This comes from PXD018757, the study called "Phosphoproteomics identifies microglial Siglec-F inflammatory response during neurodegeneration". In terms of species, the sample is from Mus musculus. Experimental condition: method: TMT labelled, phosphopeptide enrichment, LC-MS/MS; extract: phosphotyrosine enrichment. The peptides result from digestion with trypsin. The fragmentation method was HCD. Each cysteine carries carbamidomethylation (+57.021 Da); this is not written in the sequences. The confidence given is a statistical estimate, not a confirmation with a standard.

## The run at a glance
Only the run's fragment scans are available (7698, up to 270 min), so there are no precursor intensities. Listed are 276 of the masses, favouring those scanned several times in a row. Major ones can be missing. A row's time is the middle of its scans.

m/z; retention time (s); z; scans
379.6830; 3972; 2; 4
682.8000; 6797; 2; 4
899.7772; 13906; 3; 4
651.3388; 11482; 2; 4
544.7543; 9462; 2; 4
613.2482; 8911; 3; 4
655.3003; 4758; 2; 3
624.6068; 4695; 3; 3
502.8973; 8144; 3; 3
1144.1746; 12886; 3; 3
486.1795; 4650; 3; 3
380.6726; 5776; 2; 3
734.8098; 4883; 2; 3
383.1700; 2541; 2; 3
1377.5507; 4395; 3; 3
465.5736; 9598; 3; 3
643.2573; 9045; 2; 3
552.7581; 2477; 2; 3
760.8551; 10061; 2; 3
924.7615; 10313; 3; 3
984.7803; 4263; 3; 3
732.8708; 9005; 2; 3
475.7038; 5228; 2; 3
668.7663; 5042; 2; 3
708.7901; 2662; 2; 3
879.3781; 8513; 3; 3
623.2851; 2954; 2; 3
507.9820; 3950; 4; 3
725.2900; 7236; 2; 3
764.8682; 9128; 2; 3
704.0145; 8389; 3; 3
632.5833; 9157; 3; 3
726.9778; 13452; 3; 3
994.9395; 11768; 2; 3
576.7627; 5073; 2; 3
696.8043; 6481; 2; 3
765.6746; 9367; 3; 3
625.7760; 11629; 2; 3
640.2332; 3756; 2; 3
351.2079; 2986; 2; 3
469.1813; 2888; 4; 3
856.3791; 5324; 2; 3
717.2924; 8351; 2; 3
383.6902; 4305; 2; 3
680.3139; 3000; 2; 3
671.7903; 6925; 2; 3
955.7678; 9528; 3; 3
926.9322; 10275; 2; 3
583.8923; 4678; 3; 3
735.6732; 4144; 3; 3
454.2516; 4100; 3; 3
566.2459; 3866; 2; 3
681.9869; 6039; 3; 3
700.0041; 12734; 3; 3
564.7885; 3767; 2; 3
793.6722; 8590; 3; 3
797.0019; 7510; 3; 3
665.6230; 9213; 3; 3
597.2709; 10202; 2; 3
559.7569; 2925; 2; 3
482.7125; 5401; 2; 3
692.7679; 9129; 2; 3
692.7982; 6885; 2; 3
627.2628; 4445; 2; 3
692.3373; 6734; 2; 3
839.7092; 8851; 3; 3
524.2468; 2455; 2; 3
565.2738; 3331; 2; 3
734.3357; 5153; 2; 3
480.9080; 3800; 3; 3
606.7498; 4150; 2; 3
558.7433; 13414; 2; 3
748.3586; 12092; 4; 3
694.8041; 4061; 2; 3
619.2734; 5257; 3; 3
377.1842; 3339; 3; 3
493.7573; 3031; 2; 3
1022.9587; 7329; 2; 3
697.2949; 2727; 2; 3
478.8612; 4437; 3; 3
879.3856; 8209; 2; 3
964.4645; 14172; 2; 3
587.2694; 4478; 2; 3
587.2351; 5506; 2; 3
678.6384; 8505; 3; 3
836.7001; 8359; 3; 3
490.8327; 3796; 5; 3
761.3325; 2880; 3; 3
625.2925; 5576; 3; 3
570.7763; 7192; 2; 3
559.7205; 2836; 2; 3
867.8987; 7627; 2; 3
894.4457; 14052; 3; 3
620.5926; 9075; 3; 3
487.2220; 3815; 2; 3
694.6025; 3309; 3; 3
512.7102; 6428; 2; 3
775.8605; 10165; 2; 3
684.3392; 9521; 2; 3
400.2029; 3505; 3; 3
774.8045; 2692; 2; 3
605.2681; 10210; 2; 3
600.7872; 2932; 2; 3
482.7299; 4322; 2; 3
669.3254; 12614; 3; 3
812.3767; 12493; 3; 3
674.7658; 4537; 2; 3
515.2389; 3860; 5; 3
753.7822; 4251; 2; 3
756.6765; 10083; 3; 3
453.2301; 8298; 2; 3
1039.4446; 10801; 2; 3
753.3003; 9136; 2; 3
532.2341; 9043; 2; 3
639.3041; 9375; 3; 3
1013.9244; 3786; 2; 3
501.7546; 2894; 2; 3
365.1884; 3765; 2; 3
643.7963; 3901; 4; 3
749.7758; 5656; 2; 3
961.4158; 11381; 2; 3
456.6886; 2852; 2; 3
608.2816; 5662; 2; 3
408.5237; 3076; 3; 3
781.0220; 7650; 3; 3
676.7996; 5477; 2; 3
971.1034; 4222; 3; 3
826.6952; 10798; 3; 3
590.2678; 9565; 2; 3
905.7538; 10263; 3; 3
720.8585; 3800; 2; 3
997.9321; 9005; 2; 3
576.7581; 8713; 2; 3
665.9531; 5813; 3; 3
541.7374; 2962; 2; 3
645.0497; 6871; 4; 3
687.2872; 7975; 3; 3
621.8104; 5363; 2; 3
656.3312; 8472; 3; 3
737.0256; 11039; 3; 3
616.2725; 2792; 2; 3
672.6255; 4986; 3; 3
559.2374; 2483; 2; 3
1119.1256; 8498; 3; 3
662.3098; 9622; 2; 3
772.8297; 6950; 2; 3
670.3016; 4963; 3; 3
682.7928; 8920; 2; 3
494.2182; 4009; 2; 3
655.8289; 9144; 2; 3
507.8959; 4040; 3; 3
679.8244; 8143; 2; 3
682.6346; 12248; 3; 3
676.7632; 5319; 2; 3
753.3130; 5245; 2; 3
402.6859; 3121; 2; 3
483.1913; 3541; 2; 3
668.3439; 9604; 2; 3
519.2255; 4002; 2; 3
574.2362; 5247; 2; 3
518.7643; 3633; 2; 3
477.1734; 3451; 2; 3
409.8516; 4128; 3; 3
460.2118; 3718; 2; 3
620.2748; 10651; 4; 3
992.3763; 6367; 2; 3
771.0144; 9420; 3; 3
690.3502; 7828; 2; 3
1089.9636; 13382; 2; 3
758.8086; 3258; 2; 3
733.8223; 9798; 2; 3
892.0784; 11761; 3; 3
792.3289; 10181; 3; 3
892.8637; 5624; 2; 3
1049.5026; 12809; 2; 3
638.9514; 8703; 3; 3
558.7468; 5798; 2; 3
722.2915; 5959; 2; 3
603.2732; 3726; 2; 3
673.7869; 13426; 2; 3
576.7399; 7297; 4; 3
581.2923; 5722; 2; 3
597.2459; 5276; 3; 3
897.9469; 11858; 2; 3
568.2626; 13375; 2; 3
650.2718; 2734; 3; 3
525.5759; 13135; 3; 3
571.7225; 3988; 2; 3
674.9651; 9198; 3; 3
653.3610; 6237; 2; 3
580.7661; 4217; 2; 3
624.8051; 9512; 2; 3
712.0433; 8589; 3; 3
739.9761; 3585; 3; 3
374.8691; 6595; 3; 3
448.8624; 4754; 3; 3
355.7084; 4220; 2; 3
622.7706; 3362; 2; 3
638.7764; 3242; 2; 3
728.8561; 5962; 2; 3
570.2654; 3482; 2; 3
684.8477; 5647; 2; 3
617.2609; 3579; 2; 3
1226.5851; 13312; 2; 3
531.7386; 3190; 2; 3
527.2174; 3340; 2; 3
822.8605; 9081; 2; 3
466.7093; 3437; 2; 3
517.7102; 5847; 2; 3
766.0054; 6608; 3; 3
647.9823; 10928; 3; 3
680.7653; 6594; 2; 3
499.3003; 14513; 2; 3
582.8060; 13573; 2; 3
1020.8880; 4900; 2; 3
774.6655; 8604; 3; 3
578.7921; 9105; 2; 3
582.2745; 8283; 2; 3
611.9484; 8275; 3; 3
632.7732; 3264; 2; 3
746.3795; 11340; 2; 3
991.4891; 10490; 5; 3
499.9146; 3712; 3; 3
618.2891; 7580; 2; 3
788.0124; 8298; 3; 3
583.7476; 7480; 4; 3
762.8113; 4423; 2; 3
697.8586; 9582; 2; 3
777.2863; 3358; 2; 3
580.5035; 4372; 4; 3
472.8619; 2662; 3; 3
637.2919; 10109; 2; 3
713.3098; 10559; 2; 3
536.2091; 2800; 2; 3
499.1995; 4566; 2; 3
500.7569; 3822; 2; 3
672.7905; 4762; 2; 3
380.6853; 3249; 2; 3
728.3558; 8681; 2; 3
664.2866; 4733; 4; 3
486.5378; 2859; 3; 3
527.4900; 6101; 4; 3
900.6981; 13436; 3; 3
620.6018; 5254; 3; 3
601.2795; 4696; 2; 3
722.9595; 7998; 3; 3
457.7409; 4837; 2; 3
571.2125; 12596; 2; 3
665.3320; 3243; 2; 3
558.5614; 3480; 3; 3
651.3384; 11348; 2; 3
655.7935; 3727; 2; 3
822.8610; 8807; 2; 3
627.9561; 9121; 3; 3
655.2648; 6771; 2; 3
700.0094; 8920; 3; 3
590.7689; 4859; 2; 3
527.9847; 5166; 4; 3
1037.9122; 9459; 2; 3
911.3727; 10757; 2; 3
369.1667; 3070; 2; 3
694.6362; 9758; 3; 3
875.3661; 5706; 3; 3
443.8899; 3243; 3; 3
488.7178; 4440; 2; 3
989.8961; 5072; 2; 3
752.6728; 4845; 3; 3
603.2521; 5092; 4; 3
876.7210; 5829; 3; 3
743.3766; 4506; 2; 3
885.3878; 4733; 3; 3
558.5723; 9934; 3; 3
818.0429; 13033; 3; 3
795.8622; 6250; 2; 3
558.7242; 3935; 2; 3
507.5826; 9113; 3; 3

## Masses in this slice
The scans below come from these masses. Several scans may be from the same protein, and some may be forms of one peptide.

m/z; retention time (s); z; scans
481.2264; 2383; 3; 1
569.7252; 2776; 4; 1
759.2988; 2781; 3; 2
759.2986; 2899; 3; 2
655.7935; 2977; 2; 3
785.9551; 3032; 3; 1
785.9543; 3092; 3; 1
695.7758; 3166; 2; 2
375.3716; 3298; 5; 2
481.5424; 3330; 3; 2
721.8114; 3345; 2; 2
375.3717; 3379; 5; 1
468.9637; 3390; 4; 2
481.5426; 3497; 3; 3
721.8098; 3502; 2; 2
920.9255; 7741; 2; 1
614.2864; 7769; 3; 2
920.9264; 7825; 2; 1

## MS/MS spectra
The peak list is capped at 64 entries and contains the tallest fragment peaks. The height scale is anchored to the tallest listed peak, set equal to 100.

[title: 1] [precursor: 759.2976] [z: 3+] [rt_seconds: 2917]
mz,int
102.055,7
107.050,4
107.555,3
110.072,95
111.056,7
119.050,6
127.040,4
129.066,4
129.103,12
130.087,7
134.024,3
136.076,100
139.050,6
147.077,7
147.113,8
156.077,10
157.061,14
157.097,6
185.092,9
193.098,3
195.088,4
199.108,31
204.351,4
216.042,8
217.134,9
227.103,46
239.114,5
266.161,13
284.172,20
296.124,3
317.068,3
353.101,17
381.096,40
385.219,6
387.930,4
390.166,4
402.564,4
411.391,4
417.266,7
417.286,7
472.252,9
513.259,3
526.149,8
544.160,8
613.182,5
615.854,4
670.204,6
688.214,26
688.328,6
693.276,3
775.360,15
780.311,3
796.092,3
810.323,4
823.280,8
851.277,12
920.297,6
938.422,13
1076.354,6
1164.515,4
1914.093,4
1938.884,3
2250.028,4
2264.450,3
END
Peptide candidates:
1. HY[+79.9663]YSGYSSSPEYSSESTHK, 0.99
Ions assigned:
  102.055 Imm-E
  110.072 Imm-H
  129.103 y1-H2O
  130.087 y1-NH3
  136.076 Imm-Y
  147.113 y1
  157.097 int. SP-CO
  185.092 int. SP
  199.108 int. PE-CO
  216.042 Imm-Y(ph)
  227.103 int. PE
  239.114 int. TH
  266.161 y2-H2O
  284.172 y2
  353.101 a2
  381.096 b2
  385.219 y3
  390.166 int. PEY
  472.252 y4
  526.149 b3-H2O
  544.160 b3
  613.182 b4-H2O
  670.204 b5-H2O
  688.214 b5
  688.328 y6
  693.276 int. PEYSSE
  775.360 y7
  823.280 a6
  851.277 b6
  920.297 b7-H2O
  938.422 y8
  1164.515 y10

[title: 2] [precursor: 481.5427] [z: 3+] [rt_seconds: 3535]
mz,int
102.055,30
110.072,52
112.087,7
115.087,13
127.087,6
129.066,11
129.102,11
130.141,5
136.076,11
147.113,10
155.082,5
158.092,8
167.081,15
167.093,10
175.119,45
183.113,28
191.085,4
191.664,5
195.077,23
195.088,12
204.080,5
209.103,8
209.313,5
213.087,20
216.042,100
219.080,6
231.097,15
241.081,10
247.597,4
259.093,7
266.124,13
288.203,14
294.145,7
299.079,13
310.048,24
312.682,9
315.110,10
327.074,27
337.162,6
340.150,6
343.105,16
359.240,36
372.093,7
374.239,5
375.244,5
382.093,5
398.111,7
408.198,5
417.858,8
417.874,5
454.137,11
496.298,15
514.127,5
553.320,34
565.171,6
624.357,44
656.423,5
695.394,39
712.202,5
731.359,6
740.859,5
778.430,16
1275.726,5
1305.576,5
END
Peptide candidates:
1. EEVY[+79.9663]M[+15.9949]AAGHALR, 0.99
Ions assigned:
  102.055 a1
  110.072 Imm-H
  112.087 Imm-R-NH3
  129.066 int. AG
  136.076 Imm-Y
  158.092 y1-NH3
  167.093 int. GH-CO
  175.119 y1
  191.085 int. M[+15.9949]A-CO
  195.088 int. GH
  209.103 int. HA
  216.042 Imm-Y(ph)
  219.080 int. M[+15.9949]A
  231.097 a2
  241.081 b2-H2O
  259.093 b2
  266.124 int. AGH
  288.203 y2
  312.682 y6(2+)
  315.110 int. VY[+79.9663]-CO
  337.162 int. AAGH
  340.150 b3-H2O
  343.105 int. VY[+79.9663]
  359.240 y3
  496.298 y4
  553.320 y5
  624.357 y6
  695.394 y7
  778.430 y8-CH4SO

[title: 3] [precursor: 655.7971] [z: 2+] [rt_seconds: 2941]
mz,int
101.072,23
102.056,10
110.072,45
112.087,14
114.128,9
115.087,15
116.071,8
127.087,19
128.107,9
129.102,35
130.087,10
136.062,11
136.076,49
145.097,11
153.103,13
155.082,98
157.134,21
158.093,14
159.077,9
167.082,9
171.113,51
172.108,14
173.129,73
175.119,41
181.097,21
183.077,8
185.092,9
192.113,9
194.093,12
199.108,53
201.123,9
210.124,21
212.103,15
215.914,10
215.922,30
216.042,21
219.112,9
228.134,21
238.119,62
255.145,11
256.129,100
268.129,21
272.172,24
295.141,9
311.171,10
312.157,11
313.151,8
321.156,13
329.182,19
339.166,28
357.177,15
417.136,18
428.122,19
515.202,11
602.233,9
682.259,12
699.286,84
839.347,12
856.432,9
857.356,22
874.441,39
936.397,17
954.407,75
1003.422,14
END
Peptide candidates:
1. TPGTPGTPSY[+79.9663]PR, 0.90
Ions assigned:
  112.087 Imm-R-NH3
  127.087 int. PG-CO
  136.076 Imm-Y
  155.082 int. PG
  158.093 y1-NH3
  159.077 int. GT
  167.082 int. PS-H2O
  171.113 a2
  175.119 y1
  181.097 b2-H2O
  185.092 int. PS
  199.108 b2
  216.042 Imm-Y(ph)
  228.134 a3
  238.119 b3-H2O
  255.145 y2-NH3
  256.129 b3
  272.172 y2
  313.151 int. GTPG
  329.182 a4
  339.166 b4-H2O
  357.177 b4
  428.122 int. PSY[+79.9663]
  515.202 y3
  602.233 y4
  682.259 y5-NH3
  699.286 y5
  839.347 y7-H2O
  857.356 y7
  936.397 y8-H2O
  954.407 y8

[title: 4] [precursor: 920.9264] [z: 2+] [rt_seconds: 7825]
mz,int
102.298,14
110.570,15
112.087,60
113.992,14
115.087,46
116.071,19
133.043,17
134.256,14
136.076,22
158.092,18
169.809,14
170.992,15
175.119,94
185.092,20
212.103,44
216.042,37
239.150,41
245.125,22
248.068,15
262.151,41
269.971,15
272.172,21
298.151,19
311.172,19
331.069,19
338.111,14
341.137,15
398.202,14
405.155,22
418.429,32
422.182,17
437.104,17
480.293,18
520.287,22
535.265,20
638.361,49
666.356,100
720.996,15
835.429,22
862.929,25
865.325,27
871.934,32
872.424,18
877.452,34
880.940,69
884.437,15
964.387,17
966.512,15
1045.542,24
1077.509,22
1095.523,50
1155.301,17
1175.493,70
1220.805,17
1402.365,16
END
Peptide candidates:
1. [-17.0265]-QLVRGEPNVSY[+79.9663]ICSR, 0.75
2. [-17.0265]-QLVRGEPNVS[+79.9663]YICSR, 0.20
Ions assigned (best match):
  112.087 Imm-R-NH3
  133.043 Imm-C(cam)
  136.076 Imm-Y
  158.092 y1-NH3
  175.119 y1
  216.042 Imm-Y(ph)
  245.125 y2-NH3
  262.151 y2
  311.172 int. PNV
  398.202 int. PNVS
  405.155 y3-NH3
  422.182 y3
  480.293 b4
  520.287 b5-NH3
  535.265 y4
  638.361 a6
  666.356 b6
  865.325 y6
  871.934 parent-H3PO4(2+)
  877.452 b8
  964.387 y7
  1045.542 b10-H2O
  1175.493 y9

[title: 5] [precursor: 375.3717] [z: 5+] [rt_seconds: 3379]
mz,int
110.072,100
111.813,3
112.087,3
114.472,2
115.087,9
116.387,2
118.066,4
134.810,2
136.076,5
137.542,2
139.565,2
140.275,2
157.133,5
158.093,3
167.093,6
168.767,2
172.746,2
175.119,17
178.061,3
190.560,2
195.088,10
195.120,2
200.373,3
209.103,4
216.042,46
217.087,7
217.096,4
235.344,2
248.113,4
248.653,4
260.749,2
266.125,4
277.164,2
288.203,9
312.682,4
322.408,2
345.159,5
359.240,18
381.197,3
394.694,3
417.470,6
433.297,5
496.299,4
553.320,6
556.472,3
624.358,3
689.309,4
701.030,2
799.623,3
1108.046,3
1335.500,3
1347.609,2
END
Relative to scan 2, the neutral mass is about 430.22 Da heavier. Shared peaks include scan 2's y1, y2, y3, y4, y5, y6 and y6(2+). Shifted by that mass: scan 2's b2 to 689.309 (b5 here).
Peptide candidates:
1. HHREEVY[+79.9663]M[+15.9949]AAGHALR, 0.99
Ions assigned:
  110.072 Imm-H
  112.087 Imm-R-NH3
  136.076 Imm-Y
  158.093 y1-NH3
  167.093 int. GH-CO
  175.119 y1
  195.088 int. GH
  209.103 int. HA
  216.042 Imm-Y(ph)
  248.653 y4(2+)
  266.125 int. AGH
  277.164 y5(2+)
  288.203 y2
  312.682 y6(2+)
  345.159 b5(2+)
  359.240 y3
  394.694 b6(2+)
  496.299 y4
  553.320 y5
  624.358 y6
  689.309 b5

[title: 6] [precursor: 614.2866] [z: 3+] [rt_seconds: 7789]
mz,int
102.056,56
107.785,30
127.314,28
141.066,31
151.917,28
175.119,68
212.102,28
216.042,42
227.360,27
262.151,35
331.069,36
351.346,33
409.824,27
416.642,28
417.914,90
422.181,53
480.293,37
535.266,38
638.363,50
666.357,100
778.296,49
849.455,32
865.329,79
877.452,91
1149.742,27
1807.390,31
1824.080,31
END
Peptide candidates:
1. [-17.0265]-QLVRGEPNVSY[+79.9663]ICSR, 0.99
Ions assigned:
  102.056 Imm-E
  175.119 y1
  212.102 int. PN
  216.042 Imm-Y(ph)
  262.151 y2
  331.069 int. SY[+79.9663]
  422.181 y3
  480.293 b4
  535.266 y4
  638.363 a6
  666.357 b6
  778.296 y5
  849.455 a8
  865.329 y6
  877.452 b8

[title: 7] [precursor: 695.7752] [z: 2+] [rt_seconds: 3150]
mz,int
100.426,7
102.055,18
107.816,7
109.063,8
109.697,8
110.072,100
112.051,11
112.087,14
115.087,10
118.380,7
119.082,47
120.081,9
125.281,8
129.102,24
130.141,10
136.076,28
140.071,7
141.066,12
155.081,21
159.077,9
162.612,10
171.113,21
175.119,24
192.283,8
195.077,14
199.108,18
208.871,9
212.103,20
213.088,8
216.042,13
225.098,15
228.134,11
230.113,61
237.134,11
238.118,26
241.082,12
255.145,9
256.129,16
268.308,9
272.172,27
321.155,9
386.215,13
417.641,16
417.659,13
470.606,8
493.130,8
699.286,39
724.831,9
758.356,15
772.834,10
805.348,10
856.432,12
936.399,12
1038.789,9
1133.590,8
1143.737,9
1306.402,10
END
Peptide candidates:
1. TPGTPGT[+79.9663]PSY[+79.9663]PR, 0.40
2. TPGT[+79.9663]PGTPS[+79.9663]YPR, 0.35
3. TPGT[+79.9663]PGTPSY[+79.9663]PR, 0.15
4. TPGT[+79.9663]PGT[+79.9663]PSYPR, 0.05
Ions assigned (best match):
  112.087 Imm-R-NH3
  136.076 Imm-Y
  171.113 a2
  175.119 y1
  199.108 b2
  216.042 Imm-Y(ph)
  228.134 a3
  238.118 b3-H2O
  255.145 y2-NH3
  256.129 b3
  272.172 y2
  699.286 y5
  936.399 y8-H3PO4

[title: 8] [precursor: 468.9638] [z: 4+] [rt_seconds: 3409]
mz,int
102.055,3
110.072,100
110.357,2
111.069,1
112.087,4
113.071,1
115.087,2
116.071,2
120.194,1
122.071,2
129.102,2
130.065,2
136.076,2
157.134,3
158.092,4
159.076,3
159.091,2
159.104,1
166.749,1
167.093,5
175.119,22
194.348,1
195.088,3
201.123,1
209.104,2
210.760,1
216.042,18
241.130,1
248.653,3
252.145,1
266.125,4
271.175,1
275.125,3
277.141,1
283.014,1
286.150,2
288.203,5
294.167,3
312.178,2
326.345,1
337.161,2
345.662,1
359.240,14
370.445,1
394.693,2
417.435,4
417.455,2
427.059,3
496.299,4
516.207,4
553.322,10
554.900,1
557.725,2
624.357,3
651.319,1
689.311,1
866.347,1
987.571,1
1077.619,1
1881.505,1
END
Same neutral mass as scan 5, in a different charge state and at about the same time. The peaks in common include that scan's b6(2+), y1, y2, y3, y4, y4(2+), y5 and y6.
Peptide candidates:
1. HHREEVY[+79.9663]M[+15.9949]AAGHALR, 0.99
Ions assigned:
  102.055 Imm-E
  110.072 Imm-H
  112.087 Imm-R-NH3
  136.076 Imm-Y
  158.092 y1-NH3
  167.093 int. GH-CO
  175.119 y1
  195.088 int. GH
  209.104 int. HA
  216.042 Imm-Y(ph)
  248.653 y4(2+)
  266.125 int. AGH
  271.175 y2-NH3
  275.125 b2
  286.150 int. RE
  288.203 y2
  294.167 int. HR
  337.161 int. AAGH
  359.240 y3
  394.693 b6(2+)
  496.299 y4
  516.207 b7(2+)
  553.322 y5
  624.357 y6
  689.311 b5

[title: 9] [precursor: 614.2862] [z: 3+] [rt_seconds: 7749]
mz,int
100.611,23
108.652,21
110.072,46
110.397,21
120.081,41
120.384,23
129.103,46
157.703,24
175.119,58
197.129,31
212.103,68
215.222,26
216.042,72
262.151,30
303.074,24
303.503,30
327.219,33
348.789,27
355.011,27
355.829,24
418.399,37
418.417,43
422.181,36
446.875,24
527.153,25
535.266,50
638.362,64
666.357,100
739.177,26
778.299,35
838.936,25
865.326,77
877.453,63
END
Same precursor as scan 6. The peaks in common include scan 6's b6, b8, y1, y2, y3, y4, y5 and y6.
Peptide candidates:
1. [-17.0265]-QLVRGEPNVSY[+79.9663]ICSR, 0.99
Ions assigned:
  175.119 y1
  197.129 a2
  216.042 Imm-Y(ph)
  262.151 y2
  422.181 y3
  535.266 y4
  638.362 a6
  666.357 b6
  778.299 y5
  865.326 y6
  877.453 b8

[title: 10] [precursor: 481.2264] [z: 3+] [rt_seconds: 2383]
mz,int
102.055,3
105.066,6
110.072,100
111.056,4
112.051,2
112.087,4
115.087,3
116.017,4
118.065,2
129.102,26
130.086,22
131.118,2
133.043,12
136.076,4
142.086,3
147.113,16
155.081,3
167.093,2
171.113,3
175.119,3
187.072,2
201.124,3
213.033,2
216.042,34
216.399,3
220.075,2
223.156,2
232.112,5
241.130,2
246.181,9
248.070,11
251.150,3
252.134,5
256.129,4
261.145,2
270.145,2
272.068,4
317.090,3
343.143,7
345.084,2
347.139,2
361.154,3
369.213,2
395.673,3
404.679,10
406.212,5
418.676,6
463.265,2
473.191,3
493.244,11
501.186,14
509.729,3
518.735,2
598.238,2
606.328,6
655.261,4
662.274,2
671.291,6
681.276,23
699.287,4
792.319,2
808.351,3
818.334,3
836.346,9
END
Peptide candidates:
1. Y[+79.9663]TRPTHLSCVK, 0.99
Ions assigned:
  110.072 Imm-H
  112.087 Imm-R-NH3
  129.102 y1-H2O
  130.086 y1-NH3
  133.043 Imm-C(cam)
  136.076 Imm-Y
  147.113 y1
  201.124 int. LS
  216.042 a1
  220.075 int. SC-CO
  223.156 int. HL-CO
  246.181 y2
  248.070 int. SC
  251.150 int. HL
  317.090 a2
  343.143 int. LSC-H2O
  345.084 b2
  347.139 int. SCV
  361.154 int. LSC
  406.212 y3
  418.676 b6(2+)
  473.191 a3
  493.244 y4
  501.186 b3
  509.729 b8-H2O(2+)
  518.735 b8(2+)
  598.238 b4
  606.328 y5
  671.291 a5
  681.276 b5-H2O
  699.287 b5
  808.351 a6
  818.334 b6-H2O
  836.346 b6

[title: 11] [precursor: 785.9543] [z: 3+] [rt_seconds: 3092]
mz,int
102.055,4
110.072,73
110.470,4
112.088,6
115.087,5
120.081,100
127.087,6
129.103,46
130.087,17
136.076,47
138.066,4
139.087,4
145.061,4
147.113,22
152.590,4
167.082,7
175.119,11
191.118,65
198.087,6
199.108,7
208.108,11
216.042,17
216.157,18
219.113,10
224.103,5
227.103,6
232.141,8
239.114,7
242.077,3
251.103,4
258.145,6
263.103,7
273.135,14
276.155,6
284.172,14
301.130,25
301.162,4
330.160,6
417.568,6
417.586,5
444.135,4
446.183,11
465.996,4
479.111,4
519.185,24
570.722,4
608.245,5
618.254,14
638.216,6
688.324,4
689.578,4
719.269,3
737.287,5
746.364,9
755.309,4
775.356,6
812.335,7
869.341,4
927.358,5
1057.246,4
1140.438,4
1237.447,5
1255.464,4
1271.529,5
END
Peptide candidates:
1. HYYSGYSSS[+79.9663]PEY[+79.9663]SSESTHK, 0.30
2. HYYSGYSS[+79.9663]S[+79.9663]PEYSSESTHK, 0.10
3. HYYSGYS[+79.9663]SS[+79.9663]PEYSSESTHK, 0.10
4. HYYSGYSS[+79.9663]SPEY[+79.9663]SSESTHK, 0.10
Ions assigned (best match):
  102.055 Imm-E
  110.072 Imm-H
  129.103 y1-H2O
  130.087 y1-NH3
  136.076 Imm-Y
  147.113 y1
  216.042 Imm-Y(ph)
  273.135 a2
  284.172 y2
  301.130 b2
  446.183 b3-H2O
  608.245 b5
  688.324 y6
  775.356 y7
  927.358 b8-H2O

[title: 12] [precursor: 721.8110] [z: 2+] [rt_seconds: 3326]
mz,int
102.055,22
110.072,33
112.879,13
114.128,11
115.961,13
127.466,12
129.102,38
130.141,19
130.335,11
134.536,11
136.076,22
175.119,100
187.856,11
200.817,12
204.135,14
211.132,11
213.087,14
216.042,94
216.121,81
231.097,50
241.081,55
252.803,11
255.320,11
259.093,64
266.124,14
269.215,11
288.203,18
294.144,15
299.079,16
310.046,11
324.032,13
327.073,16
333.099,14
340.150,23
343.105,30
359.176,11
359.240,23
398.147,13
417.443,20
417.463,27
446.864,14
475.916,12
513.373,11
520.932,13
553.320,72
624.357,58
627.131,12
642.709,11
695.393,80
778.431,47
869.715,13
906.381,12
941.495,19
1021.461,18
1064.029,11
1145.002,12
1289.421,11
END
Same neutral mass as scan 2, in a different charge state, but 3 min earlier. Shared peaks include that scan's b2, y1, y2, y3, y5, y6 and y7.
Peptide candidates:
1. EEVY[+79.9663]M[+15.9949]AAGHALR, 0.99
Ions assigned:
  102.055 a1
  110.072 Imm-H
  136.076 Imm-Y
  175.119 y1
  216.042 Imm-Y(ph)
  231.097 a2
  241.081 b2-H2O
  259.093 b2
  266.124 int. AGH
  288.203 y2
  340.150 b3-H2O
  343.105 int. VY[+79.9663]
  359.240 y3
  553.320 y5
  624.357 y6
  695.393 y7
  778.431 y8-CH4SO
  1021.461 y9-CH4SO

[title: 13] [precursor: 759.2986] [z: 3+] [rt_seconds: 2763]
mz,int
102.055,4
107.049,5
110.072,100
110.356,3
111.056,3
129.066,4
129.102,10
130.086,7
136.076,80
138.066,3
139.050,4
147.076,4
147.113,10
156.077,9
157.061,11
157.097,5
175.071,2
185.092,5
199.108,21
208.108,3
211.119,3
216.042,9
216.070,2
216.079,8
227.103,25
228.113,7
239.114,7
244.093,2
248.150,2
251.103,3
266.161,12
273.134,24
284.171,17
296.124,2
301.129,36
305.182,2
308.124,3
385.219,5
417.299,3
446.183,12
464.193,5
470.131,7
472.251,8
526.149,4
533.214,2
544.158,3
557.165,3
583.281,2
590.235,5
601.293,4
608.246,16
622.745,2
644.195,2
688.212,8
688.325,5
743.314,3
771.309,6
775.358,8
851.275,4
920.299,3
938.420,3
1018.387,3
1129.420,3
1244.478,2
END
Same precursor as scan 1, but 3 min earlier. A modification may sit on another residue here, which would move the fragments between the two sites. The peaks in common include that scan's y1, y2, y3, y4, y6 and y7.
Peptide candidates:
1. HYYSGYSSSPEY[+79.9663]SSESTHK, 0.98
Ions assigned:
  102.055 Imm-E
  110.072 Imm-H
  129.102 y1-H2O
  130.086 y1-NH3
  136.076 Imm-Y
  147.076 int. SS-CO
  147.113 y1
  157.061 int. SS-H2O
  157.097 int. SP-CO
  175.071 int. SS
  185.092 int. SP
  199.108 int. PE-CO
  211.119 int. TH-CO
  216.042 Imm-Y(ph)
  227.103 int. PE
  228.113 y4-NH3(2+)
  239.114 int. TH
  251.103 int. YS
  266.161 y2-H2O
  273.134 a2
  284.171 y2
  301.129 b2
  308.124 int. YSG
  385.219 y3
  446.183 b3-H2O
  464.193 b3
  470.131 int. PEY[+79.9663]
  472.251 y4
  533.214 b4-H2O
  557.165 int. SPEY[+79.9663]
  583.281 y5-H2O
  590.235 b5-H2O
  601.293 y5
  608.246 b5
  622.745 y10(2+)
  644.195 int. PEY[+79.9663]SS
  688.325 y6
  743.314 a6
  771.309 b6
  775.358 y7
  1018.387 y8
  1129.420 y9-H2O
  1244.478 y10

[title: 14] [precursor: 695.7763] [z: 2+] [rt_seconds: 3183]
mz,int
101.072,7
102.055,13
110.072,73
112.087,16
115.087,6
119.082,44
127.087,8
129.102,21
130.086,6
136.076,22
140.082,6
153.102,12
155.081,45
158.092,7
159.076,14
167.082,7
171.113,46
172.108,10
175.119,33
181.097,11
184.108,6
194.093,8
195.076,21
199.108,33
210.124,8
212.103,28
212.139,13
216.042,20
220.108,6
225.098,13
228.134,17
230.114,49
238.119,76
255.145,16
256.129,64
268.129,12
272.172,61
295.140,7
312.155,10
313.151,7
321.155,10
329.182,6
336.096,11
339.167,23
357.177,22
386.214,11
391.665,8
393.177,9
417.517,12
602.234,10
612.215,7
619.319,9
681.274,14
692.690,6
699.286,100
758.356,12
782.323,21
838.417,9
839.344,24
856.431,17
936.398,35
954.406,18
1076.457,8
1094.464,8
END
Compared with scan 3, this peptide measures about 79.96 Da heavier. Recurring here: that scan's b2, b3, b4, y1, y2, y4 and y5.
Peptide candidates:
1. TPGTPGT[+79.9663]PSY[+79.9663]PR, 0.98
Ions assigned:
  112.087 Imm-R-NH3
  127.087 int. PG-CO
  136.076 Imm-Y
  155.081 int. PG
  158.092 y1-NH3
  159.076 int. GT
  171.113 a2
  175.119 y1
  181.097 b2-H2O
  199.108 b2
  216.042 Imm-Y(ph)
  228.134 a3
  238.119 b3-H2O
  255.145 y2-NH3
  256.129 b3
  272.172 y2
  313.151 int. GTPG
  329.182 a4
  336.096 int. PGT[+79.9663]
  339.167 b4-H2O
  357.177 b4
  391.665 y6-H3PO4(2+)
  602.234 y4
  681.274 y5-H2O
  699.286 y5
  782.323 y6-H3PO4
  839.344 y7-H3PO4
  936.398 y8-H3PO4
  1094.464 y10-H3PO4

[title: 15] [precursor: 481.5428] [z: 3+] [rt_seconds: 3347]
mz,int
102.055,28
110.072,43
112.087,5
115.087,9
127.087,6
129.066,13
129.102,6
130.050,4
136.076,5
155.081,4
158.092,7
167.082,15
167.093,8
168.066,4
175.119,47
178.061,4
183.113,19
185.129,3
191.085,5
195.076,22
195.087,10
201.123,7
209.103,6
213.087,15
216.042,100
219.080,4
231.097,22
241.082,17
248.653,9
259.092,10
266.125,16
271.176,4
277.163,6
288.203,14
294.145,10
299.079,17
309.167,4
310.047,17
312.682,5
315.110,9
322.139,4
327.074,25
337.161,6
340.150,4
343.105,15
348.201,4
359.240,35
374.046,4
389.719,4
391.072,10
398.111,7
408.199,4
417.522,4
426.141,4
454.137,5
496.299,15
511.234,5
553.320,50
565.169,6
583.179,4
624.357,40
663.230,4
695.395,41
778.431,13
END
The same precursor as scan 2, but 3 min earlier. Shared peaks include scan 2's y1, y2, y3, y4, y5, y6, y6(2+) and y7.
Peptide candidates:
1. EEVY[+79.9663]M[+15.9949]AAGHALR, 0.99
Ions assigned:
  102.055 a1
  110.072 Imm-H
  112.087 Imm-R-NH3
  129.066 int. AG
  136.076 Imm-Y
  158.092 y1-NH3
  167.093 int. GH-CO
  175.119 y1
  185.129 int. AL
  191.085 int. M[+15.9949]A-CO
  195.087 int. GH
  209.103 int. HA
  216.042 Imm-Y(ph)
  219.080 int. M[+15.9949]A
  231.097 a2
  241.082 b2-H2O
  248.653 y4(2+)
  259.092 b2
  266.125 int. AGH
  271.176 y2-NH3
  277.163 y5(2+)
  288.203 y2
  312.682 y6(2+)
  315.110 int. VY[+79.9663]-CO
  337.161 int. AAGH
  340.150 b3-H2O
  343.105 int. VY[+79.9663]
  348.201 y7(2+)
  359.240 y3
  391.072 int. Y[+79.9663]M[+15.9949]
  496.299 y4
  553.320 y5
  583.179 b4-H2O
  624.357 y6
  695.395 y7
  778.431 y8-CH4SO

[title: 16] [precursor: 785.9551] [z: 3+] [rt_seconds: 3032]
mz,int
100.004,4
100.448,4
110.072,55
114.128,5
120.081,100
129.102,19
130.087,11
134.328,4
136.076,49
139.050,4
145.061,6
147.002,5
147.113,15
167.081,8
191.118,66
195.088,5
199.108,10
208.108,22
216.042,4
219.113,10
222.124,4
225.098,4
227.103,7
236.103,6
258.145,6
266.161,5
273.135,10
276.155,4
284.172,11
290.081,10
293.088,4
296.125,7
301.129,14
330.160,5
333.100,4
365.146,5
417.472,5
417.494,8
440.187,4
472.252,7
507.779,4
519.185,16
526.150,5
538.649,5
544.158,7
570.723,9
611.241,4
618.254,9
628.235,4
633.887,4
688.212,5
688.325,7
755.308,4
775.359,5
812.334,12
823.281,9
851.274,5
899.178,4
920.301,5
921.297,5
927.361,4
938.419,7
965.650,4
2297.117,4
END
Relative to scan 13, the neutral mass is about 79.97 Da heavier. Shared peaks include scan 13's b2, y1, y2, y4, y6 and y7. Moved by the same mass: scan 13's b3 to 544.158, b5 to 688.212, b6 to 851.274.
Peptide candidates:
1. HYY[+79.9663]SGYSSS[+79.9663]PEYSSESTHK, 0.60
2. HYY[+79.9663]SGYS[+79.9663]SSPEYSSESTHK, 0.15
3. HYY[+79.9663]SGYSS[+79.9663]SPEYSSESTHK, 0.15
Ions assigned (best match):
  110.072 Imm-H
  129.102 y1-H2O
  130.087 y1-NH3
  136.076 Imm-Y
  147.113 y1
  216.042 Imm-Y(ph)
  266.161 y2-H2O
  273.135 a2
  284.172 y2
  301.129 b2
  472.252 y4
  526.150 b3-H2O
  544.158 b3
  688.212 b5
  688.325 y6
  775.359 y7
  823.281 a6
  851.274 b6
  920.301 b7-H2O
  921.297 b7-H2O isotope
  938.419 y8

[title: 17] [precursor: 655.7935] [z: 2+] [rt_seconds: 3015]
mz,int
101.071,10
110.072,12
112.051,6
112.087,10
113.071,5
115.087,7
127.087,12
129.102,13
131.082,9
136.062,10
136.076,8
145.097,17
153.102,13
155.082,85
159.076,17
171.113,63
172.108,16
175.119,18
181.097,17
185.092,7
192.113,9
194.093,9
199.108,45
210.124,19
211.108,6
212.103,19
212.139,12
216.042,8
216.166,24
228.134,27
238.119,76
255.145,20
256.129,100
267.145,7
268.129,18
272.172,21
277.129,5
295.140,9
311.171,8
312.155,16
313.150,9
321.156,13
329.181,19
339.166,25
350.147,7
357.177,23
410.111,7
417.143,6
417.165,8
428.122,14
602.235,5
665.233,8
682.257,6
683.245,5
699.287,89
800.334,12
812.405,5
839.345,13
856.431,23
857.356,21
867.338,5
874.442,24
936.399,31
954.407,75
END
Same precursor as scan 3. The peaks in common include that scan's b3, b4, y1, y2, y4, y5, y7 and y8.
Peptide candidates:
1. TPGTPGTPSY[+79.9663]PR, 0.98
Ions assigned:
  112.087 Imm-R-NH3
  127.087 int. PG-CO
  131.082 int. GT-CO
  136.076 Imm-Y
  155.082 int. PG
  159.076 int. GT
  171.113 a2
  175.119 y1
  181.097 b2-H2O
  185.092 int. PS
  199.108 b2
  216.042 Imm-Y(ph)
  228.134 a3
  238.119 b3-H2O
  255.145 y2-NH3
  256.129 b3
  272.172 y2
  313.150 int. GTPG
  329.181 a4
  339.166 b4-H2O
  357.177 b4
  410.111 int. PSY[+79.9663]-H2O
  428.122 int. PSY[+79.9663]
  602.235 y4
  682.257 y5-NH3
  683.245 int. PGTPSY[+79.9663]
  699.287 y5
  800.334 y6
  839.345 y7-H2O
  857.356 y7
  936.399 y8-H2O
  954.407 y8

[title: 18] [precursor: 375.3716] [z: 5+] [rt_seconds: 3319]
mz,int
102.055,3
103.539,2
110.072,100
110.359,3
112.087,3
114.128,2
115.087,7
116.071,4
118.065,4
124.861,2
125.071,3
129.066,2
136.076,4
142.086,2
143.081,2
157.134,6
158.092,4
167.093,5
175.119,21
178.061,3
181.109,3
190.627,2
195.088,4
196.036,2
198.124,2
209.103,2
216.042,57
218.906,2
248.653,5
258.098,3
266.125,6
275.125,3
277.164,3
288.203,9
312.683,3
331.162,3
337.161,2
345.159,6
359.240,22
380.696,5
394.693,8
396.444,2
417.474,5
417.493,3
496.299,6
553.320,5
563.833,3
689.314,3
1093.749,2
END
Same precursor as scan 5. The peaks in common include scan 5's y1, y2, y3, y4, y4(2+), y5, y5(2+) and y6(2+).
Peptide candidates:
1. HHREEVY[+79.9663]M[+15.9949]AAGHALR, 0.99
Ions assigned:
  102.055 Imm-E
  110.072 Imm-H
  112.087 Imm-R-NH3
  115.087 int. AA-CO
  129.066 int. AG
  136.076 Imm-Y
  143.081 int. AA
  158.092 y1-NH3
  167.093 int. GH-CO
  175.119 y1
  181.109 int. HA-CO
  195.088 int. GH
  209.103 int. HA
  216.042 Imm-Y(ph)
  248.653 y4(2+)
  266.125 int. AGH
  275.125 b2
  277.164 y5(2+)
  288.203 y2
  312.683 y6(2+)
  337.161 int. AAGH
  345.159 b5(2+)
  359.240 y3
  394.693 b6(2+)
  496.299 y4
  553.320 y5
  689.314 b5

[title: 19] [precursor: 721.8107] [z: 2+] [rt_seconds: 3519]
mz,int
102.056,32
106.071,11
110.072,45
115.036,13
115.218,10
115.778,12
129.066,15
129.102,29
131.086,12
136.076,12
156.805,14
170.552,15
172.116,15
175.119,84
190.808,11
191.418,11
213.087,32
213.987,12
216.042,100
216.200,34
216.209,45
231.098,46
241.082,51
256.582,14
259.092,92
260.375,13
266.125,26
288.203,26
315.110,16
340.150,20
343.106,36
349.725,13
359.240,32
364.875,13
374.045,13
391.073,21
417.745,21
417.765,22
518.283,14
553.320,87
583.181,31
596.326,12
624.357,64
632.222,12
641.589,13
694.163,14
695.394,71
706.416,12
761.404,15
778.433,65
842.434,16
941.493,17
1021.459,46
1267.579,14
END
Same neutral mass as scan 15, at another charge, but 3 min later. Recurring here: scan 15's b2, y1, y2, y3, y5, y6 and y7.
Peptide candidates:
1. EEVY[+79.9663]M[+15.9949]AAGHALR, 0.99
Ions assigned:
  102.056 a1
  110.072 Imm-H
  129.066 int. AG
  136.076 Imm-Y
  175.119 y1
  216.042 Imm-Y(ph)
  231.098 a2
  241.082 b2-H2O
  259.092 b2
  266.125 int. AGH
  288.203 y2
  315.110 int. VY[+79.9663]-CO
  340.150 b3-H2O
  343.106 int. VY[+79.9663]
  359.240 y3
  391.073 int. Y[+79.9663]M[+15.9949]
  553.320 y5
  583.181 b4-H2O
  624.357 y6
  695.394 y7
  778.433 y8-CH4SO
  842.434 y8
  1021.459 y9-CH4SO

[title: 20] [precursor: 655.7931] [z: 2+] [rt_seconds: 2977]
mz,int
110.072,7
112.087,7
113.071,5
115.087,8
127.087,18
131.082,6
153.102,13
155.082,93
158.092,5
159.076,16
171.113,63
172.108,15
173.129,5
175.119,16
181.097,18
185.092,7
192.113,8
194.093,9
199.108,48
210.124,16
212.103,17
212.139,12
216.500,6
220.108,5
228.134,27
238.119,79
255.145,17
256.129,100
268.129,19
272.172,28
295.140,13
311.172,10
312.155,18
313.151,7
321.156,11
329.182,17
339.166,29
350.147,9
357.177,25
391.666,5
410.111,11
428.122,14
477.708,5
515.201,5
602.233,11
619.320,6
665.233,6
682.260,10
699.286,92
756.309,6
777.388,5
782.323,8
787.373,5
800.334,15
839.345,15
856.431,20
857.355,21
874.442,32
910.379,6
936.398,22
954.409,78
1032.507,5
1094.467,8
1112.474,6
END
The same precursor as scan 17. Shared peaks include that scan's b4, y1, y2, y4, y5, y6, y7 and y8.
Peptide candidates:
1. TPGTPGTPSY[+79.9663]PR, 0.99
Ions assigned:
  112.087 Imm-R-NH3
  127.087 int. PG-CO
  131.082 int. GT-CO
  155.082 int. PG
  158.092 y1-NH3
  159.076 int. GT
  171.113 a2
  175.119 y1
  181.097 b2-H2O
  185.092 int. PS
  199.108 b2
  228.134 a3
  238.119 b3-H2O
  255.145 y2-NH3
  256.129 b3
  272.172 y2
  313.151 int. GTPG
  329.182 a4
  339.166 b4-H2O
  357.177 b4
  391.666 y6-H2O(2+)
  410.111 int. PSY[+79.9663]-H2O
  428.122 int. PSY[+79.9663]
  477.708 y8(2+)
  515.201 y3
  602.233 y4
  682.260 y5-NH3
  699.286 y5
  782.323 y6-H2O
  800.334 y6
  839.345 y7-H2O
  857.355 y7
  936.398 y8-H2O
  954.409 y8
  1094.467 y10-H2O
  1112.474 y10

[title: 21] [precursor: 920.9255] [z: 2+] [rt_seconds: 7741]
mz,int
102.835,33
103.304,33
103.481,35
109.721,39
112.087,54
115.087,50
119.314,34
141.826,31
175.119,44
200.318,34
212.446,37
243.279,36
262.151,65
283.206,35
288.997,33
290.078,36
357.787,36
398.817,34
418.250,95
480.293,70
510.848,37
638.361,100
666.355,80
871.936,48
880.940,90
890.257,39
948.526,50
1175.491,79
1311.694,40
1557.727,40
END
The same neutral mass as scan 9, in a different charge state and at about the same time. The peaks in common include that scan's b6, y1 and y2.
Peptide candidates:
1. [-17.0265]-QLVRGEPNVSY[+79.9663]ICSR, 0.85
Ions assigned:
  112.087 Imm-R-NH3
  175.119 y1
  262.151 y2
  480.293 b4
  638.361 a6
  666.355 b6
  871.936 parent-H3PO4(2+)
  1175.491 y9

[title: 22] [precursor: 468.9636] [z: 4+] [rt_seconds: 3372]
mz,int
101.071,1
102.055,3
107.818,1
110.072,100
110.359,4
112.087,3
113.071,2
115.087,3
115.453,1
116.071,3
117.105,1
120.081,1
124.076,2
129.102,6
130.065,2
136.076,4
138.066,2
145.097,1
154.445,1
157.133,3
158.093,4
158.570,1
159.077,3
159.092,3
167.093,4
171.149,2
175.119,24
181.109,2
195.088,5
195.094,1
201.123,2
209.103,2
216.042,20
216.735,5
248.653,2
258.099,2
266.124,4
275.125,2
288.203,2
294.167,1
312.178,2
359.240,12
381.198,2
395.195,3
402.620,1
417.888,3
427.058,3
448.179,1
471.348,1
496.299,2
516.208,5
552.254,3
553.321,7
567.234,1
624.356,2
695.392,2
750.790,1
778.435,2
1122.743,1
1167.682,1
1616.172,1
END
The same precursor as scan 8. Shared peaks include scan 8's b7(2+), y1, y2, y3, y4, y4(2+), y5 and y6.
Peptide candidates:
1. HHREEVY[+79.9663]M[+15.9949]AAGHALR, 0.99
Ions assigned:
  102.055 Imm-E
  110.072 Imm-H
  112.087 Imm-R-NH3
  136.076 Imm-Y
  138.066 b2(2+)
  158.093 y1-NH3
  167.093 int. GH-CO
  175.119 y1
  181.109 int. HA-CO
  195.088 int. GH
  209.103 int. HA
  216.042 Imm-Y(ph)
  248.653 y4(2+)
  266.124 int. AGH
  275.125 b2
  288.203 y2
  294.167 int. HR
  359.240 y3
  496.299 y4
  516.208 b7(2+)
  552.254 int. HREE
  553.321 y5
  624.356 y6
  695.392 y7
  778.435 y8-CH4SO

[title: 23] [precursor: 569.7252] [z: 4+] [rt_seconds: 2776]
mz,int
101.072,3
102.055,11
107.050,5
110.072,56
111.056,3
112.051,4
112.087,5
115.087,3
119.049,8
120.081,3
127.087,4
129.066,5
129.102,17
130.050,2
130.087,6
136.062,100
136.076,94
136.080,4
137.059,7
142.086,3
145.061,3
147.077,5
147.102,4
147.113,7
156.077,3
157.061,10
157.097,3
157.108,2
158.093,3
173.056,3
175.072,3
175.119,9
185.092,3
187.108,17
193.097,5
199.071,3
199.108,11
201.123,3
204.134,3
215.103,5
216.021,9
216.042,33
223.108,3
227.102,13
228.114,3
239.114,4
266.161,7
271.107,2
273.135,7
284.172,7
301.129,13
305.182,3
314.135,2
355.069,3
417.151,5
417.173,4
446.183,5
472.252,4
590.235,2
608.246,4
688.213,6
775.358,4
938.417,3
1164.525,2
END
Peptide candidates:
1. HYYSGYSSS[+79.9663]PEYSSESTHK, 0.35
2. HYYSGY[+79.9663]SSSPEYSSESTHK, 0.30
3. HYYSGYSS[+79.9663]SPEYSSESTHK, 0.10
4. HYYSGYS[+79.9663]SSPEYSSESTHK, 0.10
Ions assigned (best match):
  102.055 Imm-E
  110.072 Imm-H
  129.102 y1-H2O
  130.087 y1-NH3
  136.076 Imm-Y
  147.113 y1
  228.114 y4-NH3(2+)
  266.161 y2-H2O
  273.135 a2
  284.172 y2
  301.129 b2
  446.183 b3-H2O
  472.252 y4
  590.235 b5-H2O
  608.246 b5
  775.358 y7
  938.417 y8
  1164.525 y10

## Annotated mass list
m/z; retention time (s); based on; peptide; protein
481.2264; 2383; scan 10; Y[+79.9663]TRPTHLSCVK; Map2
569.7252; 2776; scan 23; HYYSGYSSS[+79.9663]PEYSSESTHK (site uncertain); Elfn2
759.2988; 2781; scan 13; HYYSGYSSSPEY[+79.9663]SSESTHK; Elfn2
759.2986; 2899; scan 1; HY[+79.9663]YSGYSSSPEYSSESTHK; Elfn2
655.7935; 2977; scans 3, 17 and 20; TPGTPGTPSY[+79.9663]PR; Map2
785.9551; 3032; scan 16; HYY[+79.9663]SGYSSS[+79.9663]PEYSSESTHK (site uncertain); Elfn2
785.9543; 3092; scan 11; HYYSGYSSS[+79.9663]PEY[+79.9663]SSESTHK (only a guess); Elfn2, if the peptide is right
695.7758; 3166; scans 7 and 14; TPGTPGT[+79.9663]PSY[+79.9663]PR; Map2
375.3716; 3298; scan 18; HHREEVY[+79.9663]M[+15.9949]AAGHALR; Elfn2
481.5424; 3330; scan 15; EEVY[+79.9663]M[+15.9949]AAGHALR; Elfn2
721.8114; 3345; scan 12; EEVY[+79.9663]M[+15.9949]AAGHALR; Elfn2
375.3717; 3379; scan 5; HHREEVY[+79.9663]M[+15.9949]AAGHALR; Elfn2
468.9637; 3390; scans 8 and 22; HHREEVY[+79.9663]M[+15.9949]AAGHALR; Elfn2
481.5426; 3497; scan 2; EEVY[+79.9663]M[+15.9949]AAGHALR; Elfn2
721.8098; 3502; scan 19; EEVY[+79.9663]M[+15.9949]AAGHALR; Elfn2
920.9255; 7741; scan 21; [-17.0265]-QLVRGEPNVSY[+79.9663]ICSR; Gsk3a (or a close relative)
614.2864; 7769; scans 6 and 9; [-17.0265]-QLVRGEPNVSY[+79.9663]ICSR; Gsk3a (or a close relative)
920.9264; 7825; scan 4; [-17.0265]-QLVRGEPNVSY[+79.9663]ICSR (site uncertain); Gsk3a (or a close relative)

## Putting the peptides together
- Scans 1, 2, 5, 8, 12, 13, 15, 16, 18, 19, 22 and 23: 3 peptides of Protein phosphatase 1 regulatory subunit 29 (Elfn2, Q68FM6). These scans cover residues 753-771 and 782-796 of its 823 residues. Scan 11 may belong here too.
- Scans 3, 7, 10, 14, 17 and 20: 2 peptides of Microtubule-associated protein 2 (Map2, P20357). These scans cover residues 1498-1508 and 1617-1628 of its 1828 residues.